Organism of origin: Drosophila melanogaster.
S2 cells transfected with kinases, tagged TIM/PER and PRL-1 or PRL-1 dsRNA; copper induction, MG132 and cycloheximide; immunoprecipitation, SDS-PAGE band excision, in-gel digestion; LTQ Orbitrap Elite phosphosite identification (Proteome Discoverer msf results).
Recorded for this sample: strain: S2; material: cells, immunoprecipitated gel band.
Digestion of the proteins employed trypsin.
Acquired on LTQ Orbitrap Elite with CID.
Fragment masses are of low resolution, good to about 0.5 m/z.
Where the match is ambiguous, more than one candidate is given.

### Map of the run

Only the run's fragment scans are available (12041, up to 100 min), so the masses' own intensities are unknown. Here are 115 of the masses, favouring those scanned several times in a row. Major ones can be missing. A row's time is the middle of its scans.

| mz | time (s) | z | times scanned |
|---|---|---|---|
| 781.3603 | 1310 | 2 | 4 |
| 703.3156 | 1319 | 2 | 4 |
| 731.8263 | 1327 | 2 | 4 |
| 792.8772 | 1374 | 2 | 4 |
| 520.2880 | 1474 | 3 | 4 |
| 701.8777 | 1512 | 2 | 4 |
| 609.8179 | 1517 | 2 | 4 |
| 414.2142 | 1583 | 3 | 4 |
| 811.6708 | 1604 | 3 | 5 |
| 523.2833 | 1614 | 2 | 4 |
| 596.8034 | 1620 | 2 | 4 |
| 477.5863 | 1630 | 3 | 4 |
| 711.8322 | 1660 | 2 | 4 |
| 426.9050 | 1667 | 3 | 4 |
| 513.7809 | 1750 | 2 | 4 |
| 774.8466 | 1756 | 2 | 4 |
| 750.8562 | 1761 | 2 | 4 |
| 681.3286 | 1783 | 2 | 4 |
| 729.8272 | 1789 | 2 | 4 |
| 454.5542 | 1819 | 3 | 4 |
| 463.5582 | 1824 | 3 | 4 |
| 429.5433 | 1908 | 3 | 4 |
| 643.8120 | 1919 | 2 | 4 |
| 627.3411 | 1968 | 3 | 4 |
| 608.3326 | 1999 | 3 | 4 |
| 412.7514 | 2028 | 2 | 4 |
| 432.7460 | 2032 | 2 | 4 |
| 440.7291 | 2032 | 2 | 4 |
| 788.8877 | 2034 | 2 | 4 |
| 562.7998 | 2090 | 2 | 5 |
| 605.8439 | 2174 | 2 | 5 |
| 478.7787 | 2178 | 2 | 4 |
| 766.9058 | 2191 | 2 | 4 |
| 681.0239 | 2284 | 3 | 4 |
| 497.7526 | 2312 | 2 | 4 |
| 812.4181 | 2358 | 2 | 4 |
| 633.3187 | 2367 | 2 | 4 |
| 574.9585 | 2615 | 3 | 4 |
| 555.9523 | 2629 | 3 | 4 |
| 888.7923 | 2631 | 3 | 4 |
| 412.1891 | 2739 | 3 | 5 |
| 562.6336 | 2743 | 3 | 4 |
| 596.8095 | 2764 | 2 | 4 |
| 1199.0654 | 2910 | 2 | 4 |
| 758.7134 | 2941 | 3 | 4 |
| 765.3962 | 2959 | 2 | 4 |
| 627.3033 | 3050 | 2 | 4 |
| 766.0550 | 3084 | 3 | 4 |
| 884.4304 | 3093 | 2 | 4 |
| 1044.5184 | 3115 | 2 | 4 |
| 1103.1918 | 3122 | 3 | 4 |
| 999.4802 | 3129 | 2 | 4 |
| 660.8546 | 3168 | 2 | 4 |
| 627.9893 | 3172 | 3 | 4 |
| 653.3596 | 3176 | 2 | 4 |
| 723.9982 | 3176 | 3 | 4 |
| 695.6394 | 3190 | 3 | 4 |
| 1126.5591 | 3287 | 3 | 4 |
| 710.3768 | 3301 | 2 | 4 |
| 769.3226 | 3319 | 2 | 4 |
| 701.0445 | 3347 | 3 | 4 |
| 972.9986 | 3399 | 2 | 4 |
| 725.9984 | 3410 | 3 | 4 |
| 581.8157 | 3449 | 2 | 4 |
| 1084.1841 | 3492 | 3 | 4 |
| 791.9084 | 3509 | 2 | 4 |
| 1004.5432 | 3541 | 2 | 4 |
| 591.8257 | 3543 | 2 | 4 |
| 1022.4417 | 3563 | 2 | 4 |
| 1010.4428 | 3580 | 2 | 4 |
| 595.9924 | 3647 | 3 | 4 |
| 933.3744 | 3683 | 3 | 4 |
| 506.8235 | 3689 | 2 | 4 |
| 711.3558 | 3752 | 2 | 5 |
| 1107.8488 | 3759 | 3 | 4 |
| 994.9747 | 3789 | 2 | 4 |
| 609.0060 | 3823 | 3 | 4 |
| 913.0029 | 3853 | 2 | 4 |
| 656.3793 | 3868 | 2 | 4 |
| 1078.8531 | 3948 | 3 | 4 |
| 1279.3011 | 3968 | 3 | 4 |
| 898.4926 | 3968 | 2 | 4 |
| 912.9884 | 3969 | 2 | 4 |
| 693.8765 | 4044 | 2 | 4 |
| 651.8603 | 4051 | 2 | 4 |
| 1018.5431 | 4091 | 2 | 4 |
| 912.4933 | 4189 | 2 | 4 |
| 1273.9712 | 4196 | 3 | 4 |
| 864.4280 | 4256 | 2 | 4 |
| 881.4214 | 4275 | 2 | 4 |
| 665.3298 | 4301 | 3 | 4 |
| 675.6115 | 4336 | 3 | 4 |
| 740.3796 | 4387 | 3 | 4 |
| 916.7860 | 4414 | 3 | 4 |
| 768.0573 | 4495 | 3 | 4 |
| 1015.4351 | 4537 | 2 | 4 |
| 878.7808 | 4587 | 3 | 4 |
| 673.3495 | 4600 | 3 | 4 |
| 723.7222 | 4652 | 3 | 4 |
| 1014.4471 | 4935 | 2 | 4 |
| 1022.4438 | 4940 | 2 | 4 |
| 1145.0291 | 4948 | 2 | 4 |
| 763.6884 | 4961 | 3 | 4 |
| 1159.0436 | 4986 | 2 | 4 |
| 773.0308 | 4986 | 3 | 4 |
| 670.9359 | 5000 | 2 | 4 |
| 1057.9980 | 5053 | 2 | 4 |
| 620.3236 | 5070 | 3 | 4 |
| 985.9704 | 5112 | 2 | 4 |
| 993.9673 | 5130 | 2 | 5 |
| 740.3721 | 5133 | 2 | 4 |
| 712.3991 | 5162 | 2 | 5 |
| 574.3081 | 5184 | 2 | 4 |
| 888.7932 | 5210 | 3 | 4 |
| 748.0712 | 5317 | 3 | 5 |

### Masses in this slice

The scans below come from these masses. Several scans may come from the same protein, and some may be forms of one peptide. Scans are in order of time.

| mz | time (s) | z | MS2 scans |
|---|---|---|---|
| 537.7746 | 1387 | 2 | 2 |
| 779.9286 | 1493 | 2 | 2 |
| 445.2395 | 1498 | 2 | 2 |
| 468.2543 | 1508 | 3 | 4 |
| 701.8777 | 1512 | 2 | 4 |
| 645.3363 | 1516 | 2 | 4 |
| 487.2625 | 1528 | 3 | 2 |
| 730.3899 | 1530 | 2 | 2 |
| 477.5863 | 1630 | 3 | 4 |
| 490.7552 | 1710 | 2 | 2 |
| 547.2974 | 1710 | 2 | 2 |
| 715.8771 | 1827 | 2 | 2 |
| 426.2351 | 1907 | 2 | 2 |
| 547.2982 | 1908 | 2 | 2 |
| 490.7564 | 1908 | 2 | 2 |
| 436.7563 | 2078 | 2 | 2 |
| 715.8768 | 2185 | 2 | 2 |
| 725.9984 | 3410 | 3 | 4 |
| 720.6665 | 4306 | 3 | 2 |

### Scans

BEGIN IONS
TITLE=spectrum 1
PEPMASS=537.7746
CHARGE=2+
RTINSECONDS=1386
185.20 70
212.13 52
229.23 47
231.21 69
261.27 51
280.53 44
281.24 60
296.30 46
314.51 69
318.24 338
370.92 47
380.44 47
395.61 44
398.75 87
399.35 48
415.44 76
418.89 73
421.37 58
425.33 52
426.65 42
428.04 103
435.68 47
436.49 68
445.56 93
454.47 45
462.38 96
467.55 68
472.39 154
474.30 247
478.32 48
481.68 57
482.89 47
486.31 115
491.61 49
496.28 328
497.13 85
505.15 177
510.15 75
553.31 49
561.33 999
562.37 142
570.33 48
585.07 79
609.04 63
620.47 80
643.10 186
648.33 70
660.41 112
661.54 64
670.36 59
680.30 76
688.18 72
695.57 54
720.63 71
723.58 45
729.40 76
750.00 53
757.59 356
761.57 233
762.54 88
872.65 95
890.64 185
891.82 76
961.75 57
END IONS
Likeliest peptide: LAETVSRPSD (near certain)
From: Period circadian protein (per, P07663)
Explained peaks:
185.20  b2
296.30  b3-18
318.24  y3
415.44  b4
428.04  b8^2+
472.39  y9-18^2+
474.30  y4
496.28  b5-18
497.13  b5-18 M+1
561.33  y5
562.37  y5 M+1
660.41  y6
661.54  y6 M+1
757.59  b7
761.57  y7
762.54  y7 M+1
872.65  y8-18
890.64  y8
891.82  y8 M+1

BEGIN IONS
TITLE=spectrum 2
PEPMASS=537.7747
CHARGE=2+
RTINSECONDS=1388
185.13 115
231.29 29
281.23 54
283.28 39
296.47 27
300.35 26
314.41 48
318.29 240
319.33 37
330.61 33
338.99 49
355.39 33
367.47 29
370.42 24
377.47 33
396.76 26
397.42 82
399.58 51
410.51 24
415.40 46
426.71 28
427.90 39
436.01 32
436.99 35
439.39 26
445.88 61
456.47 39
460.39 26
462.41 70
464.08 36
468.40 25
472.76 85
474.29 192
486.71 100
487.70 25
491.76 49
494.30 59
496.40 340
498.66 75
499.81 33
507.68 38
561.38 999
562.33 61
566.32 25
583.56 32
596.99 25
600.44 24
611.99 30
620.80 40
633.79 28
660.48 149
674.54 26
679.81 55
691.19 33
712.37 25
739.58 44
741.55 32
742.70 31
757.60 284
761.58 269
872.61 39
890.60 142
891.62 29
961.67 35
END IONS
The same precursor as scan 1 and at about the same time. Recurring here: that scan's b4, b7, y3, y4, y5, y6, y7 and y8.
Likeliest peptide: LAETVSRPSD (near certain)
From: Period circadian protein (per, P07663)
Explained peaks:
185.13  b2
300.35  y3-18
314.41  b3
318.29  y3
397.42  b4-18
415.40  b4
456.47  y4-18
474.29  y4
496.40  b5-18
561.38  y5
562.33  y5 M+1
583.56  b6-18
660.48  y6
739.58  b7-18
757.60  b7
761.58  y7
872.61  y8-18
890.60  y8
891.62  y8 M+1
961.67  y9

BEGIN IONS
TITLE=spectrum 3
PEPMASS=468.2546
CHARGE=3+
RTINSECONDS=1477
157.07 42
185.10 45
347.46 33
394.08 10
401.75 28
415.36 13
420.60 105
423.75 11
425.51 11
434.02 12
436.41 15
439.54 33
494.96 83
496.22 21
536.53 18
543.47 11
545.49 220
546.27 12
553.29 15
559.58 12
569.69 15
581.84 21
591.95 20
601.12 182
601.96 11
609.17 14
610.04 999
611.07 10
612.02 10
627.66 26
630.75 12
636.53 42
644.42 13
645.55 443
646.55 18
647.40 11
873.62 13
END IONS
Likeliest peptide: LAETVSRPSDTVK (near certain)
From: Period circadian protein (per, P07663)
Explained peaks:
157.07  a2
185.10  b2
347.46  y3
401.75  y7^2+
494.96  y9^2+
545.49  y10^2+
601.12  y11-18^2+
610.04  y11^2+
636.53  y12-18^2+
645.55  y12^2+

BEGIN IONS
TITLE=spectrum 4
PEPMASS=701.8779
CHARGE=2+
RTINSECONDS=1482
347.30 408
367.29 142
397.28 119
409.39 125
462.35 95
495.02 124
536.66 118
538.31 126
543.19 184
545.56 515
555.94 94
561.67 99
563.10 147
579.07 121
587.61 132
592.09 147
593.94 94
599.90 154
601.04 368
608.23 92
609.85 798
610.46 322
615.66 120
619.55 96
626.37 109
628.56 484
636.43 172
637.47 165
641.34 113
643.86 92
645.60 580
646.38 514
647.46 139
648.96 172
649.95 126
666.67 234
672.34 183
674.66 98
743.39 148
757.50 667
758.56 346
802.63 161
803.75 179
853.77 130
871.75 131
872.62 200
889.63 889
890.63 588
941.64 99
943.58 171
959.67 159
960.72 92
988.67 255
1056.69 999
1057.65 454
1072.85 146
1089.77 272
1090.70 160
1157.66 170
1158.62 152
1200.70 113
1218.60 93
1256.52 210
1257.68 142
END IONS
The same neutral mass as scan 3, at another charge and at about the same time. Recurring here: scan 3's y3, y9^2+, y10^2+, y11^2+ and y12^2+.
Likeliest peptide: LAETVSRPSDTVK (near certain)
From: Period circadian protein (per, P07663)
Explained peaks:
347.30  y3
397.28  b4-18
462.35  y4
495.02  y9^2+
545.56  y10^2+
609.85  y11^2+
645.60  y12^2+
646.38  y6
647.46  y6 M+1
757.50  b7
758.56  b7 M+1
802.63  y7
889.63  y8
890.63  y8 M+1
941.64  b9
988.67  y9
1056.69  b10
1057.65  b10 M+1
1089.77  y10
1090.70  y10 M+1
1157.66  b11
1158.62  b11 M+1
1200.70  y11-18
1218.60  y11
1256.52  b12
1257.68  b12 M+1

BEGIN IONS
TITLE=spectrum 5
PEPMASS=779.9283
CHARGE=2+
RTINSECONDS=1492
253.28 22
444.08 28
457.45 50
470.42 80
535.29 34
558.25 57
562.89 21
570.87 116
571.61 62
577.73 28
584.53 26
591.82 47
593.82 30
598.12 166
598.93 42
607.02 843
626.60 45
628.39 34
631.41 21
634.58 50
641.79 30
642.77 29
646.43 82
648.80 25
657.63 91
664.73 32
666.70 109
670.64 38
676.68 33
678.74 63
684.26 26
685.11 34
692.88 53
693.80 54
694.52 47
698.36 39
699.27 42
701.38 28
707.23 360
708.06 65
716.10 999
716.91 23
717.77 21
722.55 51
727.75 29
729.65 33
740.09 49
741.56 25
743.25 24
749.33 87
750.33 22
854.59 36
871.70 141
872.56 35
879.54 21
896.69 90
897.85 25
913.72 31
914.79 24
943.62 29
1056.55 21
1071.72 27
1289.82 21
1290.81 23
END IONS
Likeliest peptide: RLAETVSRPSDTVK (near certain)
From: Period circadian protein (per, P07663)
Explained peaks:
253.28  b2-17
470.42  b4
571.61  b5
598.12  b11-18^2+
607.02  b11^2+
628.39  y6-18
646.43  y6
657.63  b12^2+
670.64  b6
707.23  b13^2+
871.70  y8-18
896.69  b8-17
897.85  b8-17 M+1
913.72  b8
1071.72  y10-18
1289.82  y12

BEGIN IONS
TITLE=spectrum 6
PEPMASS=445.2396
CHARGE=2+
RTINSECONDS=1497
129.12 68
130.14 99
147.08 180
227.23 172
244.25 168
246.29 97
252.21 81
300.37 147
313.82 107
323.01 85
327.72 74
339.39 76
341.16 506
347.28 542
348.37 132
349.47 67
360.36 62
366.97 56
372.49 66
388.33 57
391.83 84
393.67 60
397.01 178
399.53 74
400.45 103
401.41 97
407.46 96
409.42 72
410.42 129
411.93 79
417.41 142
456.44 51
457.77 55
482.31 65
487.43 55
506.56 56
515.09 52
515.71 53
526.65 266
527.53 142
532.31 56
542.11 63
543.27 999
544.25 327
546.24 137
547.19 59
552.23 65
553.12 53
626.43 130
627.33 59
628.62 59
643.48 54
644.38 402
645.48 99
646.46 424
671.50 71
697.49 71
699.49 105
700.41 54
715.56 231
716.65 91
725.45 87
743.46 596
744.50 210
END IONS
Compared with scan 4, the neutral mass is about 513.28 Da lighter. The peaks in common include that scan's y3 and y6. Moved by the same mass: that scan's b7 to 244.25 (b2 here), b10 to 543.27 (b5 here), b11 to 644.38 (b6 here), b12 to 743.46 (b7 here).
Likeliest peptide: SRPSDTVK (near certain)
From: Period circadian protein (per, P07663)
Explained peaks:
129.12  y1-18
130.14  y1-17
147.08  y1
227.23  b2-17
244.25  b2
246.29  y2
341.16  b3
347.28  y3
532.31  y5-17
543.27  b5
544.25  b5 M+1
626.43  b6-18
644.38  b6
645.48  b6 M+1
646.46  y6
725.45  b7-18
743.46  b7
744.50  b7 M+1

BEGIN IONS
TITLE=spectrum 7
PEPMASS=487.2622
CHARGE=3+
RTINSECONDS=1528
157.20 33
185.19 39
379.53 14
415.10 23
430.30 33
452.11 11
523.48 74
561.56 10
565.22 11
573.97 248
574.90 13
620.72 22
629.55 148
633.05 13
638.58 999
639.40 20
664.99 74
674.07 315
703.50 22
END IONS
Against scan 3, this peptide measures about 57.02 Da heavier. Recurring here: scan 3's b2. Shifted by that mass, divided by the ion's charge: that scan's y7^2+ to 430.30, y9^2+ to 523.48, y10^2+ to 573.97, y11^2+ to 638.58, y12^2+ to 674.07.
Likeliest peptide: LAETVSRPSD(cam)TVK (likely)
From: Period circadian protein (per, P07663), if the peptide is right
Explained peaks:
157.20  a2
185.19  b2
415.10  b4
430.30  y7^2+
523.48  y9^2+
573.97  y10^2+
629.55  y11-18^2+
638.58  y11^2+
664.99  y12-18^2+
674.07  y12^2+
703.50  y6

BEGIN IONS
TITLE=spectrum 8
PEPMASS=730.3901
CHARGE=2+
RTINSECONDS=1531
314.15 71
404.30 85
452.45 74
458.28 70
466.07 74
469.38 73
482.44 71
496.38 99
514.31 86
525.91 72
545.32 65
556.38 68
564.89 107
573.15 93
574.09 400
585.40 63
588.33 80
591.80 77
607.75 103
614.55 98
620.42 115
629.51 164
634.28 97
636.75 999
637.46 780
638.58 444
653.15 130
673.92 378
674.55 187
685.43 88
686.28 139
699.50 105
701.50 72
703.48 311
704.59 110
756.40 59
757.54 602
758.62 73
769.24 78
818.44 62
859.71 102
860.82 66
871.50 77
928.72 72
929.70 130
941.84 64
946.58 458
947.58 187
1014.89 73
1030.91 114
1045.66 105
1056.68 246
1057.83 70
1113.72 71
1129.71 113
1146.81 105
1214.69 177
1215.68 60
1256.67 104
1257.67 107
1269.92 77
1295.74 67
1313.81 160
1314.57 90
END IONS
Likeliest peptide: LAETVSRPSD(cam)TVK (toss-up)
From: Period circadian protein (per, P07663), if the peptide is right
Explained peaks:
314.15  b3
496.38  b5-18
514.31  b5
564.89  y10-18^2+
574.09  y10^2+
588.33  y5-18
629.51  y11-18^2+
673.92  y12^2+
685.43  y6-18
703.48  y6
704.59  y6 M+1
757.54  b7
758.62  b7 M+1
928.72  y8-18
946.58  y8
947.58  y8 M+1
1045.66  y9
1113.72  b10
1129.71  y10-17
1146.81  y10
1214.69  b11
1215.68  b11 M+1
1257.67  y11-18
1295.74  b12-18
1313.81  b12

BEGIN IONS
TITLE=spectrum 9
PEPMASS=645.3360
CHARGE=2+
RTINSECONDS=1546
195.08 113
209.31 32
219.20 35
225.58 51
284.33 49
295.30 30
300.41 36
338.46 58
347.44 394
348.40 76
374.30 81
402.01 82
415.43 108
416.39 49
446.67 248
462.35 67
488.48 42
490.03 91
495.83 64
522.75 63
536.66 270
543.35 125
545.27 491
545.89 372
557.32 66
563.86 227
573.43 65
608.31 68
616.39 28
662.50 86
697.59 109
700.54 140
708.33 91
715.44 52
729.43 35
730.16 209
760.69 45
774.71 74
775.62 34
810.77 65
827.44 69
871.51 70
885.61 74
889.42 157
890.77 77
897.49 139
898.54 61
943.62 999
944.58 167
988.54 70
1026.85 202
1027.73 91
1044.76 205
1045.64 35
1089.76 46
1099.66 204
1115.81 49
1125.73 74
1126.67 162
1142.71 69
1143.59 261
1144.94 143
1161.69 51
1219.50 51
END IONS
Relative to scan 4, this peptide measures about 113.08 Da lighter. The peaks in common include that scan's y3, y4, y8, y9, y10 and y10^2+. Shifted by that mass: scan 4's b10 to 943.62 (b9 here), b11 to 1044.76 (b10 here), b12 to 1143.59 (b11 here).
Likeliest peptide: AETVSRPSDTVK (near certain)
From: Period circadian protein (per, P07663)
Explained peaks:
284.33  b3-18
347.44  y3
402.01  y7^2+
462.35  y4
488.48  b5
536.66  y10-18^2+
545.27  y10^2+
871.51  y8-18
889.42  y8
943.62  b9
944.58  b9 M+1
988.54  y9
1044.76  b10
1045.64  b10 M+1
1089.76  y10
1115.81  a11
1125.73  b11-18
1126.67  b11-17
1143.59  b11

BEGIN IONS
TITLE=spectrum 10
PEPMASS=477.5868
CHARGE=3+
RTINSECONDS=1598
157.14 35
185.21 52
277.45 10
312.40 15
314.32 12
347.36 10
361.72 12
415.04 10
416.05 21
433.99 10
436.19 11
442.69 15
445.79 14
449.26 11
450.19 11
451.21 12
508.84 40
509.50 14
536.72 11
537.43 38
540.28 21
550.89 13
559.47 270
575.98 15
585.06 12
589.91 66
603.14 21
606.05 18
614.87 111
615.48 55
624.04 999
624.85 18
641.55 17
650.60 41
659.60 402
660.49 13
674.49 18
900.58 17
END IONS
Relative to scan 3, the neutral mass is about 28.00 Da heavier. Recurring here: scan 3's b2. Shifted by that mass, divided by the ion's charge: that scan's y7^2+ to 416.05, y9^2+ to 508.84, y10^2+ to 559.47, y11^2+ to 624.04, y12^2+ to 659.60.
Likeliest peptide: LAETVSRPS(fo)DTVK (likely); alternatively LAETVS(fo)RPSDTVK (long shot); alternatively LAETVSRPSDT(fo)VK (long shot)
Too few site-determining ions to place the modification firmly.
From: Period circadian protein (per, P07663)
Explained peaks for the leading candidate:
157.14  a2
185.21  b2
416.05  y7^2+
508.84  y9^2+
559.47  y10^2+
614.87  y11-18^2+
624.04  y11^2+
659.60  y12^2+

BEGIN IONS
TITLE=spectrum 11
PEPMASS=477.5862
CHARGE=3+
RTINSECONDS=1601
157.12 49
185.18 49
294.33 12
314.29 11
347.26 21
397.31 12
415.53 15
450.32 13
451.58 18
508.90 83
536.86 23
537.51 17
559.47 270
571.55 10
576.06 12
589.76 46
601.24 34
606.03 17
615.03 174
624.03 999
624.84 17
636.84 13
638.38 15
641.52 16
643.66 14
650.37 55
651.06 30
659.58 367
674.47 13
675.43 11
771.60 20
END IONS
Against scan 3, the neutral mass is about 27.99 Da heavier. Recurring here: that scan's b2 and y3. Shifted by that mass, divided by the ion's charge: scan 3's y9^2+ to 508.90, y10^2+ to 559.47, y11^2+ to 624.03, y12^2+ to 659.58.
Likeliest peptide: LAETVSRPS(fo)DTVK (likely); alternatively LAETVS(fo)RPSDTVK (long shot); alternatively LAETVSRPSDT(fo)VK (long shot)
Too few site-determining ions to place the modification firmly.
From: Period circadian protein (per, P07663)
Explained peaks for the leading candidate:
157.12  a2
185.18  b2
347.26  y3
508.90  y9^2+
559.47  y10^2+
601.24  b6
615.03  y11-18^2+
624.03  y11^2+
650.37  y12-18^2+
659.58  y12^2+

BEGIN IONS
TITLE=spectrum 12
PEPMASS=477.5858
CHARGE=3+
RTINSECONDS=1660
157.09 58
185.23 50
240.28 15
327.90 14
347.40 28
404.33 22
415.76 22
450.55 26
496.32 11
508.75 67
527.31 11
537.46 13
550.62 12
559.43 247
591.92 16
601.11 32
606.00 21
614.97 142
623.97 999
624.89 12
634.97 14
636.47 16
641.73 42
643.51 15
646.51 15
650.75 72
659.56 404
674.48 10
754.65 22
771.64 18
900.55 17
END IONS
Likeliest peptide: none found

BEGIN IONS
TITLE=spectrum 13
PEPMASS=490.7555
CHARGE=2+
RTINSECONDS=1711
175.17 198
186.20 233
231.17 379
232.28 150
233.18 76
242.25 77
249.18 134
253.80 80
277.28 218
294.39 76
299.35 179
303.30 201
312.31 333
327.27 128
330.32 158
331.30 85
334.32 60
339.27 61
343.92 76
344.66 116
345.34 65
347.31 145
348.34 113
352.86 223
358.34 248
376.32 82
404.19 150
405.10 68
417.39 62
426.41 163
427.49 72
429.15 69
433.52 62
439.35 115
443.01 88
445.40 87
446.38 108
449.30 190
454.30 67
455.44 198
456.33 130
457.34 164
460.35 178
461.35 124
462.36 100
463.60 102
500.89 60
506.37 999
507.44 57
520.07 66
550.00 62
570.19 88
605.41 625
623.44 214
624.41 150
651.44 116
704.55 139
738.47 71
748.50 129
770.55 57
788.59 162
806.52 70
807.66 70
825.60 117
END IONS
Likeliest peptide: EFVVGHHR (near certain)
From: Period circadian protein (per, P07663)
Explained peaks:
175.17  y1
249.18  a2
253.80  y4^2+
277.28  b2
303.30  y5^2+
312.31  y2
352.86  y6^2+
358.34  b3-18
376.32  b3
426.41  y7^2+
449.30  y3
457.34  b4-18
506.37  y4
507.44  y4 M+1
605.41  y5
651.44  b6-18
704.55  y6
806.52  b7

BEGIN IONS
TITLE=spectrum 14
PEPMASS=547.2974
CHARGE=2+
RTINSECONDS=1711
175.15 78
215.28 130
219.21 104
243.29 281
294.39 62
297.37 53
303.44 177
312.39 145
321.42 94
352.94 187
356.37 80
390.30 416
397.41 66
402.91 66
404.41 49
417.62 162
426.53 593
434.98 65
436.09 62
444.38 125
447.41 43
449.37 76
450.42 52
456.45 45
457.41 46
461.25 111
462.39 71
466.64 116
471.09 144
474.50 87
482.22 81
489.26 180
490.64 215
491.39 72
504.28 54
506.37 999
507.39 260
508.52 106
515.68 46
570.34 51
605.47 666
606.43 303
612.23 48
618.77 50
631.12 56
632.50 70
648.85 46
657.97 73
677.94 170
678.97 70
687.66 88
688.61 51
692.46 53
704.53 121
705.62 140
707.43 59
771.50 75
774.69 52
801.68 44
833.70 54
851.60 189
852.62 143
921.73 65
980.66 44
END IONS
Relative to scan 13, the neutral mass is about 113.08 Da heavier. Recurring here: that scan's y2, y3, y4, y5, y5^2+, y6, y6^2+ and y7^2+. Shifted by that mass: scan 13's b2 to 390.30 (b3 here).
Likeliest peptide: LEFVVGHHR (near certain)
From: Period circadian protein (per, P07663)
Explained peaks:
175.15  y1
215.28  a2
243.29  b2
303.44  y5^2+
312.39  y2
352.94  y6^2+
390.30  b3
426.53  y7^2+
449.37  y3
489.26  b4 or y4-17
506.37  y4
507.39  y4 M+1
605.47  y5
606.43  y5 M+1
704.53  y6
851.60  y7
980.66  y8

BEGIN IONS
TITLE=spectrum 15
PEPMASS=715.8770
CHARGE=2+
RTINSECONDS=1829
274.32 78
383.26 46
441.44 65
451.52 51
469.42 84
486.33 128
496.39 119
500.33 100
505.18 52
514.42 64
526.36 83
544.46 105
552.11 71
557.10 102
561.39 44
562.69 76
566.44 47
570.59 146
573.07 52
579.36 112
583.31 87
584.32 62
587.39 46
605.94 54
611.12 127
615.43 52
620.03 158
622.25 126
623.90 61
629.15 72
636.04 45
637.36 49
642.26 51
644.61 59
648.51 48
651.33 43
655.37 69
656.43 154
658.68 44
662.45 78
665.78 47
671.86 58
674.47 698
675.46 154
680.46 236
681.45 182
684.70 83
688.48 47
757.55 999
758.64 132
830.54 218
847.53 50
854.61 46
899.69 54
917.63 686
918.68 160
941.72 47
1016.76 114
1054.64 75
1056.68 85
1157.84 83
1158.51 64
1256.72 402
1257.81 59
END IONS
Likeliest peptide: no confident match

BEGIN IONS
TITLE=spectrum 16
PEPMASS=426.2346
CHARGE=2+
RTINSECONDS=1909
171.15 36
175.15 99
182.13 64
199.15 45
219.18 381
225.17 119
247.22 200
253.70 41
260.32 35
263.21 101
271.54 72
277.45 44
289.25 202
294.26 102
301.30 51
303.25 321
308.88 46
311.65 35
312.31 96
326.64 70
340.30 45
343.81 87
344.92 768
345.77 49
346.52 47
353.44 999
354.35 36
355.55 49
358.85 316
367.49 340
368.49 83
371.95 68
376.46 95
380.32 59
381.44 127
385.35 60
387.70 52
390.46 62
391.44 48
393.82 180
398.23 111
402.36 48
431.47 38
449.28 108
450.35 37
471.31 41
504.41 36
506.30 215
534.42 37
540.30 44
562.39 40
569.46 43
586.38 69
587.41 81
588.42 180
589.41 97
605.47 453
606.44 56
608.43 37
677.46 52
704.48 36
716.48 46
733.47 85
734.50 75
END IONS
Relative to scan 13, the neutral mass is about 129.04 Da lighter. Recurring here: scan 13's y1, y2, y3, y4, y5, y5^2+ and y6. Shifted by that mass: scan 13's b3 to 247.22 (b2 here), b7 to 677.46 (b6 here).
Likeliest peptide: FVVGHHR (near certain)
From: Period circadian protein (per, P07663)
Explained peaks:
175.15  y1
219.18  a2
247.22  b2
294.26  y2-18
303.25  y5^2+
312.31  y2
385.35  b4-18
449.28  y3
450.35  y3 M+1
506.30  y4
540.30  b5
587.41  y5-18
588.42  y5-17
605.47  y5
606.44  y5 M+1
677.46  b6
704.48  y6

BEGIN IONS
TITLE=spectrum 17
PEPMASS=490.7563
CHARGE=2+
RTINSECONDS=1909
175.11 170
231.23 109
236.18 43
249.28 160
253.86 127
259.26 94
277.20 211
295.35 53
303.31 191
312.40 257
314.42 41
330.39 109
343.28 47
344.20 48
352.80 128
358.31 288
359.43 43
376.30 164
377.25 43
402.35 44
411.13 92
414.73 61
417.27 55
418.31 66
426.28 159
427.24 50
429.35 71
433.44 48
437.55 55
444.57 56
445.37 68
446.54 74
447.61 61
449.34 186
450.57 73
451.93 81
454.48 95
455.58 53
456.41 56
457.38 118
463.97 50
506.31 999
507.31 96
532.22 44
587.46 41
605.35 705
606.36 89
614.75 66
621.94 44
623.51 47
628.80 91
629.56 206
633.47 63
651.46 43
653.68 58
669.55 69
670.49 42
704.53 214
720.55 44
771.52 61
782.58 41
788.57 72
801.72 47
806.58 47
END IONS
Same precursor as scan 13, but 3 min later. The peaks in common include that scan's y3, y4, y4^2+, y5, y5^2+, y6, y6^2+ and y7^2+.
Likeliest peptide: EFVVGHHR (near certain)
From: Period circadian protein (per, P07663)
Explained peaks:
175.11  y1
249.28  a2
253.86  y4^2+
259.26  b2-18
277.20  b2
303.31  y5^2+
312.40  y2
352.80  y6^2+
358.31  b3-18
359.43  b3-18 M+1
376.30  b3
377.25  b3 M+1
426.28  y7^2+
449.34  y3
457.38  b4-18
506.31  y4
507.31  y4 M+1
605.35  y5
606.36  y5 M+1
651.46  b6-18
669.55  b6
704.53  y6
806.58  b7

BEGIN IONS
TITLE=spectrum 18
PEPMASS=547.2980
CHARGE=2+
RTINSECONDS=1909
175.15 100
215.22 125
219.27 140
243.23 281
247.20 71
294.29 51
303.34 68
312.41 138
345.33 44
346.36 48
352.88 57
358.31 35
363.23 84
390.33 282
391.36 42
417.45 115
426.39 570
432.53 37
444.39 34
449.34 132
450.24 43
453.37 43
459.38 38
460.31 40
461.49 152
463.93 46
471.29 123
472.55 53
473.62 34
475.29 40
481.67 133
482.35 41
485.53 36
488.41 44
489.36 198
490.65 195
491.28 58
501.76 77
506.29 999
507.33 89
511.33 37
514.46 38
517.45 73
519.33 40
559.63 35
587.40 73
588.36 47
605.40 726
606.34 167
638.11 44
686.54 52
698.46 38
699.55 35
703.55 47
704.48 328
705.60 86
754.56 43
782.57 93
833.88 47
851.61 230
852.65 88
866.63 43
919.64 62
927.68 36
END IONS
Same precursor as scan 14, but 3 min later. Shared peaks include scan 14's y3, y4, y5, y5^2+, y6, y6^2+, y7 and y7^2+.
Likeliest peptide: LEFVVGHHR (near certain)
From: Period circadian protein (per, P07663)
Explained peaks:
175.15  y1
215.22  a2
243.23  b2
294.29  y2-18
303.34  y5^2+
312.41  y2
352.88  y6^2+
390.33  b3
391.36  b3 M+1
426.39  y7^2+
449.34  y3
450.24  y3 M+1
471.29  b4-18
489.36  b4
506.29  y4
507.33  y4 M+1
587.40  y5-18
605.40  y5
606.34  y5 M+1
704.48  y6
705.60  y6 M+1
782.57  b7
851.61  y7
852.65  y7 M+1
919.64  b8

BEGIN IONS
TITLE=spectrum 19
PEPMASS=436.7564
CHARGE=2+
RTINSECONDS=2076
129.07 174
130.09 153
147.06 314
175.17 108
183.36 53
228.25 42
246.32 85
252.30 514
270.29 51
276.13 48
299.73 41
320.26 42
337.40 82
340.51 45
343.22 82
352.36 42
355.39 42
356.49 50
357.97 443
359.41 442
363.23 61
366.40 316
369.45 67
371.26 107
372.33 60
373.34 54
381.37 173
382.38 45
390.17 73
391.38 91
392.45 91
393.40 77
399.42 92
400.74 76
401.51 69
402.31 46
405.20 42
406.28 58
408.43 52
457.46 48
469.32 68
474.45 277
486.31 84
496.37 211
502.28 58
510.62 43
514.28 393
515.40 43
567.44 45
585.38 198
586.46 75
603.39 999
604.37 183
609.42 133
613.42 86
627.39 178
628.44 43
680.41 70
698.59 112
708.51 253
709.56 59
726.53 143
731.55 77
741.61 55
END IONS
Likeliest peptide: none found

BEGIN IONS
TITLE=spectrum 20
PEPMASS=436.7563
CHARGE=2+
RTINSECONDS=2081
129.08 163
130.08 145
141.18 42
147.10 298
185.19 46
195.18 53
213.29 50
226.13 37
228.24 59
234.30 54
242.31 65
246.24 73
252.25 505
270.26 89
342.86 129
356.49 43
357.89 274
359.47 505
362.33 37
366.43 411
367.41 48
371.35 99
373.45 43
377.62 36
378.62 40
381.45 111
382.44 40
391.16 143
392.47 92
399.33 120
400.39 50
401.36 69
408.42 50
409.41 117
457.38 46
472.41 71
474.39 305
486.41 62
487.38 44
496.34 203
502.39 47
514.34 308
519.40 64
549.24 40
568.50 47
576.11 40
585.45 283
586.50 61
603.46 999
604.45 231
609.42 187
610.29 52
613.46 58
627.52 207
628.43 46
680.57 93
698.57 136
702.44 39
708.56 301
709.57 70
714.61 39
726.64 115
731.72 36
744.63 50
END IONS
Likeliest peptide: not identified

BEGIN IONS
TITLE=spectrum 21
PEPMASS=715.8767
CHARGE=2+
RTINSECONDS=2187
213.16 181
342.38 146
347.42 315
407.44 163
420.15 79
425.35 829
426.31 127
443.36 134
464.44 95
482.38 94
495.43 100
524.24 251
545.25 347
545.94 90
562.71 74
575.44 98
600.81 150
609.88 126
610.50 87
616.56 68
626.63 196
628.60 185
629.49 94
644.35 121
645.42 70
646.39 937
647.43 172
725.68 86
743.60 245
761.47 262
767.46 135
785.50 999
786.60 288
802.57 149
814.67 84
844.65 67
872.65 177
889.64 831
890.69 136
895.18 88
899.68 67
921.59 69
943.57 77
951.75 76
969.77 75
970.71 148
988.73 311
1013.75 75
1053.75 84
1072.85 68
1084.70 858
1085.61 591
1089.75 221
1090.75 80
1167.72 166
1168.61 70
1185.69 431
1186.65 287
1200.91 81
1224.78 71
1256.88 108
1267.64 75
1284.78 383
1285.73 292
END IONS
Relative to scan 3, this peptide measures about 28.00 Da heavier. The peaks in common include scan 3's y3, y10^2+ and y11^2+. Shifted by that mass: that scan's b2 to 213.16.
Likeliest peptide: (fo)-LAETVSRPSDTVK (very likely)
From: Period circadian protein (per, P07663)
Explained peaks:
213.16  b2
342.38  b3
347.42  y3
425.35  b4-18
426.31  b4-18 M+1
443.36  b4
545.25  y10^2+
609.88  y11^2+
646.39  y6
647.43  y6 M+1
767.46  b7-18
785.50  b7
786.60  b7 M+1
802.57  y7
889.64  y8
890.69  y8 M+1
951.75  b9-18
969.77  b9
970.71  y9-18
988.73  y9
1084.70  b10
1085.61  b10 M+1
1089.75  y10
1090.75  y10 M+1
1167.72  b11-18
1185.69  b11
1186.65  b11 M+1
1267.64  b12-17
1284.78  b12
1285.73  b12 M+1

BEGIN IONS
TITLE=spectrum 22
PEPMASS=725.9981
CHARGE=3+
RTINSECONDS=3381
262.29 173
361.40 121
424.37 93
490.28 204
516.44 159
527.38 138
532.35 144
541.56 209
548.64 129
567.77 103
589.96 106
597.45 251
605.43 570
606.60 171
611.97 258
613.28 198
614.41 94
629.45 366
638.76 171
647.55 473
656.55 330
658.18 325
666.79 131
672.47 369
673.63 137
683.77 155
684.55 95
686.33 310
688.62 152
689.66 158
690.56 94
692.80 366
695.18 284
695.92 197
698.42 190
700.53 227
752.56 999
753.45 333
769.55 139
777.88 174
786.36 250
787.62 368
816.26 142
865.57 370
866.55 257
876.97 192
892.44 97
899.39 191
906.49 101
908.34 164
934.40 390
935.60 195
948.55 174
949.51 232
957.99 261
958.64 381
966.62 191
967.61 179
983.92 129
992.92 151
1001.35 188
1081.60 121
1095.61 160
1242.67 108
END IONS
Likeliest peptide: RC(cam)QALASFM(ox)ETLM(ox)DEVSR (near certain)
From: Period circadian protein (per, P07663)
Explained peaks:
262.29  y2
361.40  y3
490.28  y4
516.44  b4
541.56  b9^2+
548.64  y9^2+
605.43  y5
606.60  y5 M+1
629.45  b5
647.55  b11-18^2+
656.55  b11^2+
700.53  b6
752.56  y6
753.45  y6 M+1
769.55  b7-18
786.36  b13^2+
787.62  b7
865.57  y7
934.40  b8
935.60  b8 M+1
948.55  y8-18
957.99  b16^2+
966.62  y8
1081.60  b9
1095.61  y9
1242.67  y10

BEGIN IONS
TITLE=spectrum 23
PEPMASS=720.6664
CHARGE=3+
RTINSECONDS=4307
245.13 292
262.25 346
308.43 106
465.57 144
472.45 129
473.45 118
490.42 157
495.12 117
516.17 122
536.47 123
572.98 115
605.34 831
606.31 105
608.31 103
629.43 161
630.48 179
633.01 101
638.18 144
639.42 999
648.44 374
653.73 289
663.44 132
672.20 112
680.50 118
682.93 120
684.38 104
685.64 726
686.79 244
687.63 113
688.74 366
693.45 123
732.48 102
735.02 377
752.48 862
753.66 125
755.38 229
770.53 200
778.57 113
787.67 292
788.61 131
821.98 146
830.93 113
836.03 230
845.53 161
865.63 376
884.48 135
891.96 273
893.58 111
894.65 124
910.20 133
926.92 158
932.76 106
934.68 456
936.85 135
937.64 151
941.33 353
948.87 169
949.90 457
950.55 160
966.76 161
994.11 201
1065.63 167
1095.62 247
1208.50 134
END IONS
Against scan 22, the neutral mass is about 16.00 Da lighter. Shared peaks include scan 22's b8, y2, y4, y5, y6, y7, y8 and y9. Shifted by that mass, divided by the ion's charge: that scan's b9 to 1065.63, b11^2+ to 648.44, b13^2+ to 778.57, b16^2+ to 949.90.
Likeliest peptide: RC(cam)QALASFMETLM(ox)DEVSR (near certain)
From: Period circadian protein (per, P07663)
Explained peaks:
262.25  y2
472.45  y4-18
490.42  y4
516.17  b4
605.34  y5
606.31  y5 M+1
629.43  b5
639.42  b11-18^2+
648.44  b11^2+
752.48  y6
753.66  y6 M+1
770.53  b7-17
778.57  b13^2+
787.67  b7
788.61  b7 M+1
836.03  b14^2+
865.63  y7
934.68  b8
941.33  b16-18^2+
949.90  b16^2+
966.76  y8
1065.63  b9
1095.62  y9

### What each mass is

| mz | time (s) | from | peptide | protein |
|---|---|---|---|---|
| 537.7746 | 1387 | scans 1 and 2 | LAETVSRPSD | per |
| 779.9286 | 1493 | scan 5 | RLAETVSRPSDTVK | per |
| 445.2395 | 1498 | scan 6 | SRPSDTVK | per |
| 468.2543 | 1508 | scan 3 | LAETVSRPSDTVK | per |
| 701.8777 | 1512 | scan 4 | LAETVSRPSDTVK | per |
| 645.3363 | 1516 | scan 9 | AETVSRPSDTVK | per |
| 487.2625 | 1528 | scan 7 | LAETVSRPSD(cam)TVK (uncertain) | per, if the peptide is right |
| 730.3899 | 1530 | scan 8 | LAETVSRPSD(cam)TVK (only a guess) | per, if the peptide is right |
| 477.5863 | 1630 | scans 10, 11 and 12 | LAETVSRPS(fo)DTVK (site uncertain) | per |
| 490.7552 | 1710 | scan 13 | EFVVGHHR | per |
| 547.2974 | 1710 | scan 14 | LEFVVGHHR | per |
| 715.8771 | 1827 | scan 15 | unlabelled | - |
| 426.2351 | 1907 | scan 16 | FVVGHHR | per |
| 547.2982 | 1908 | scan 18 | LEFVVGHHR | per |
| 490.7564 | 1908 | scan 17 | EFVVGHHR | per |
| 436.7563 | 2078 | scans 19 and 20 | unlabelled | - |
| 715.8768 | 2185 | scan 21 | (fo)-LAETVSRPSDTVK | per |
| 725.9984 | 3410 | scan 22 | RC(cam)QALASFM(ox)ETLM(ox)DEVSR | per |
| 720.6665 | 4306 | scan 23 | RC(cam)QALASFMETLM(ox)DEVSR | per |

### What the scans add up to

- Scans 1, 2, 3, 4, 5, 6, 9, 10, 11, 13, 14, 16, 17, 18, 21, 22 and 23: 9 peptides of Period circadian protein (per, P07663). These scans cover residues 486-494, 533-546 and 552-569 of its 1224 residues. Scans 7 and 8 may belong here too.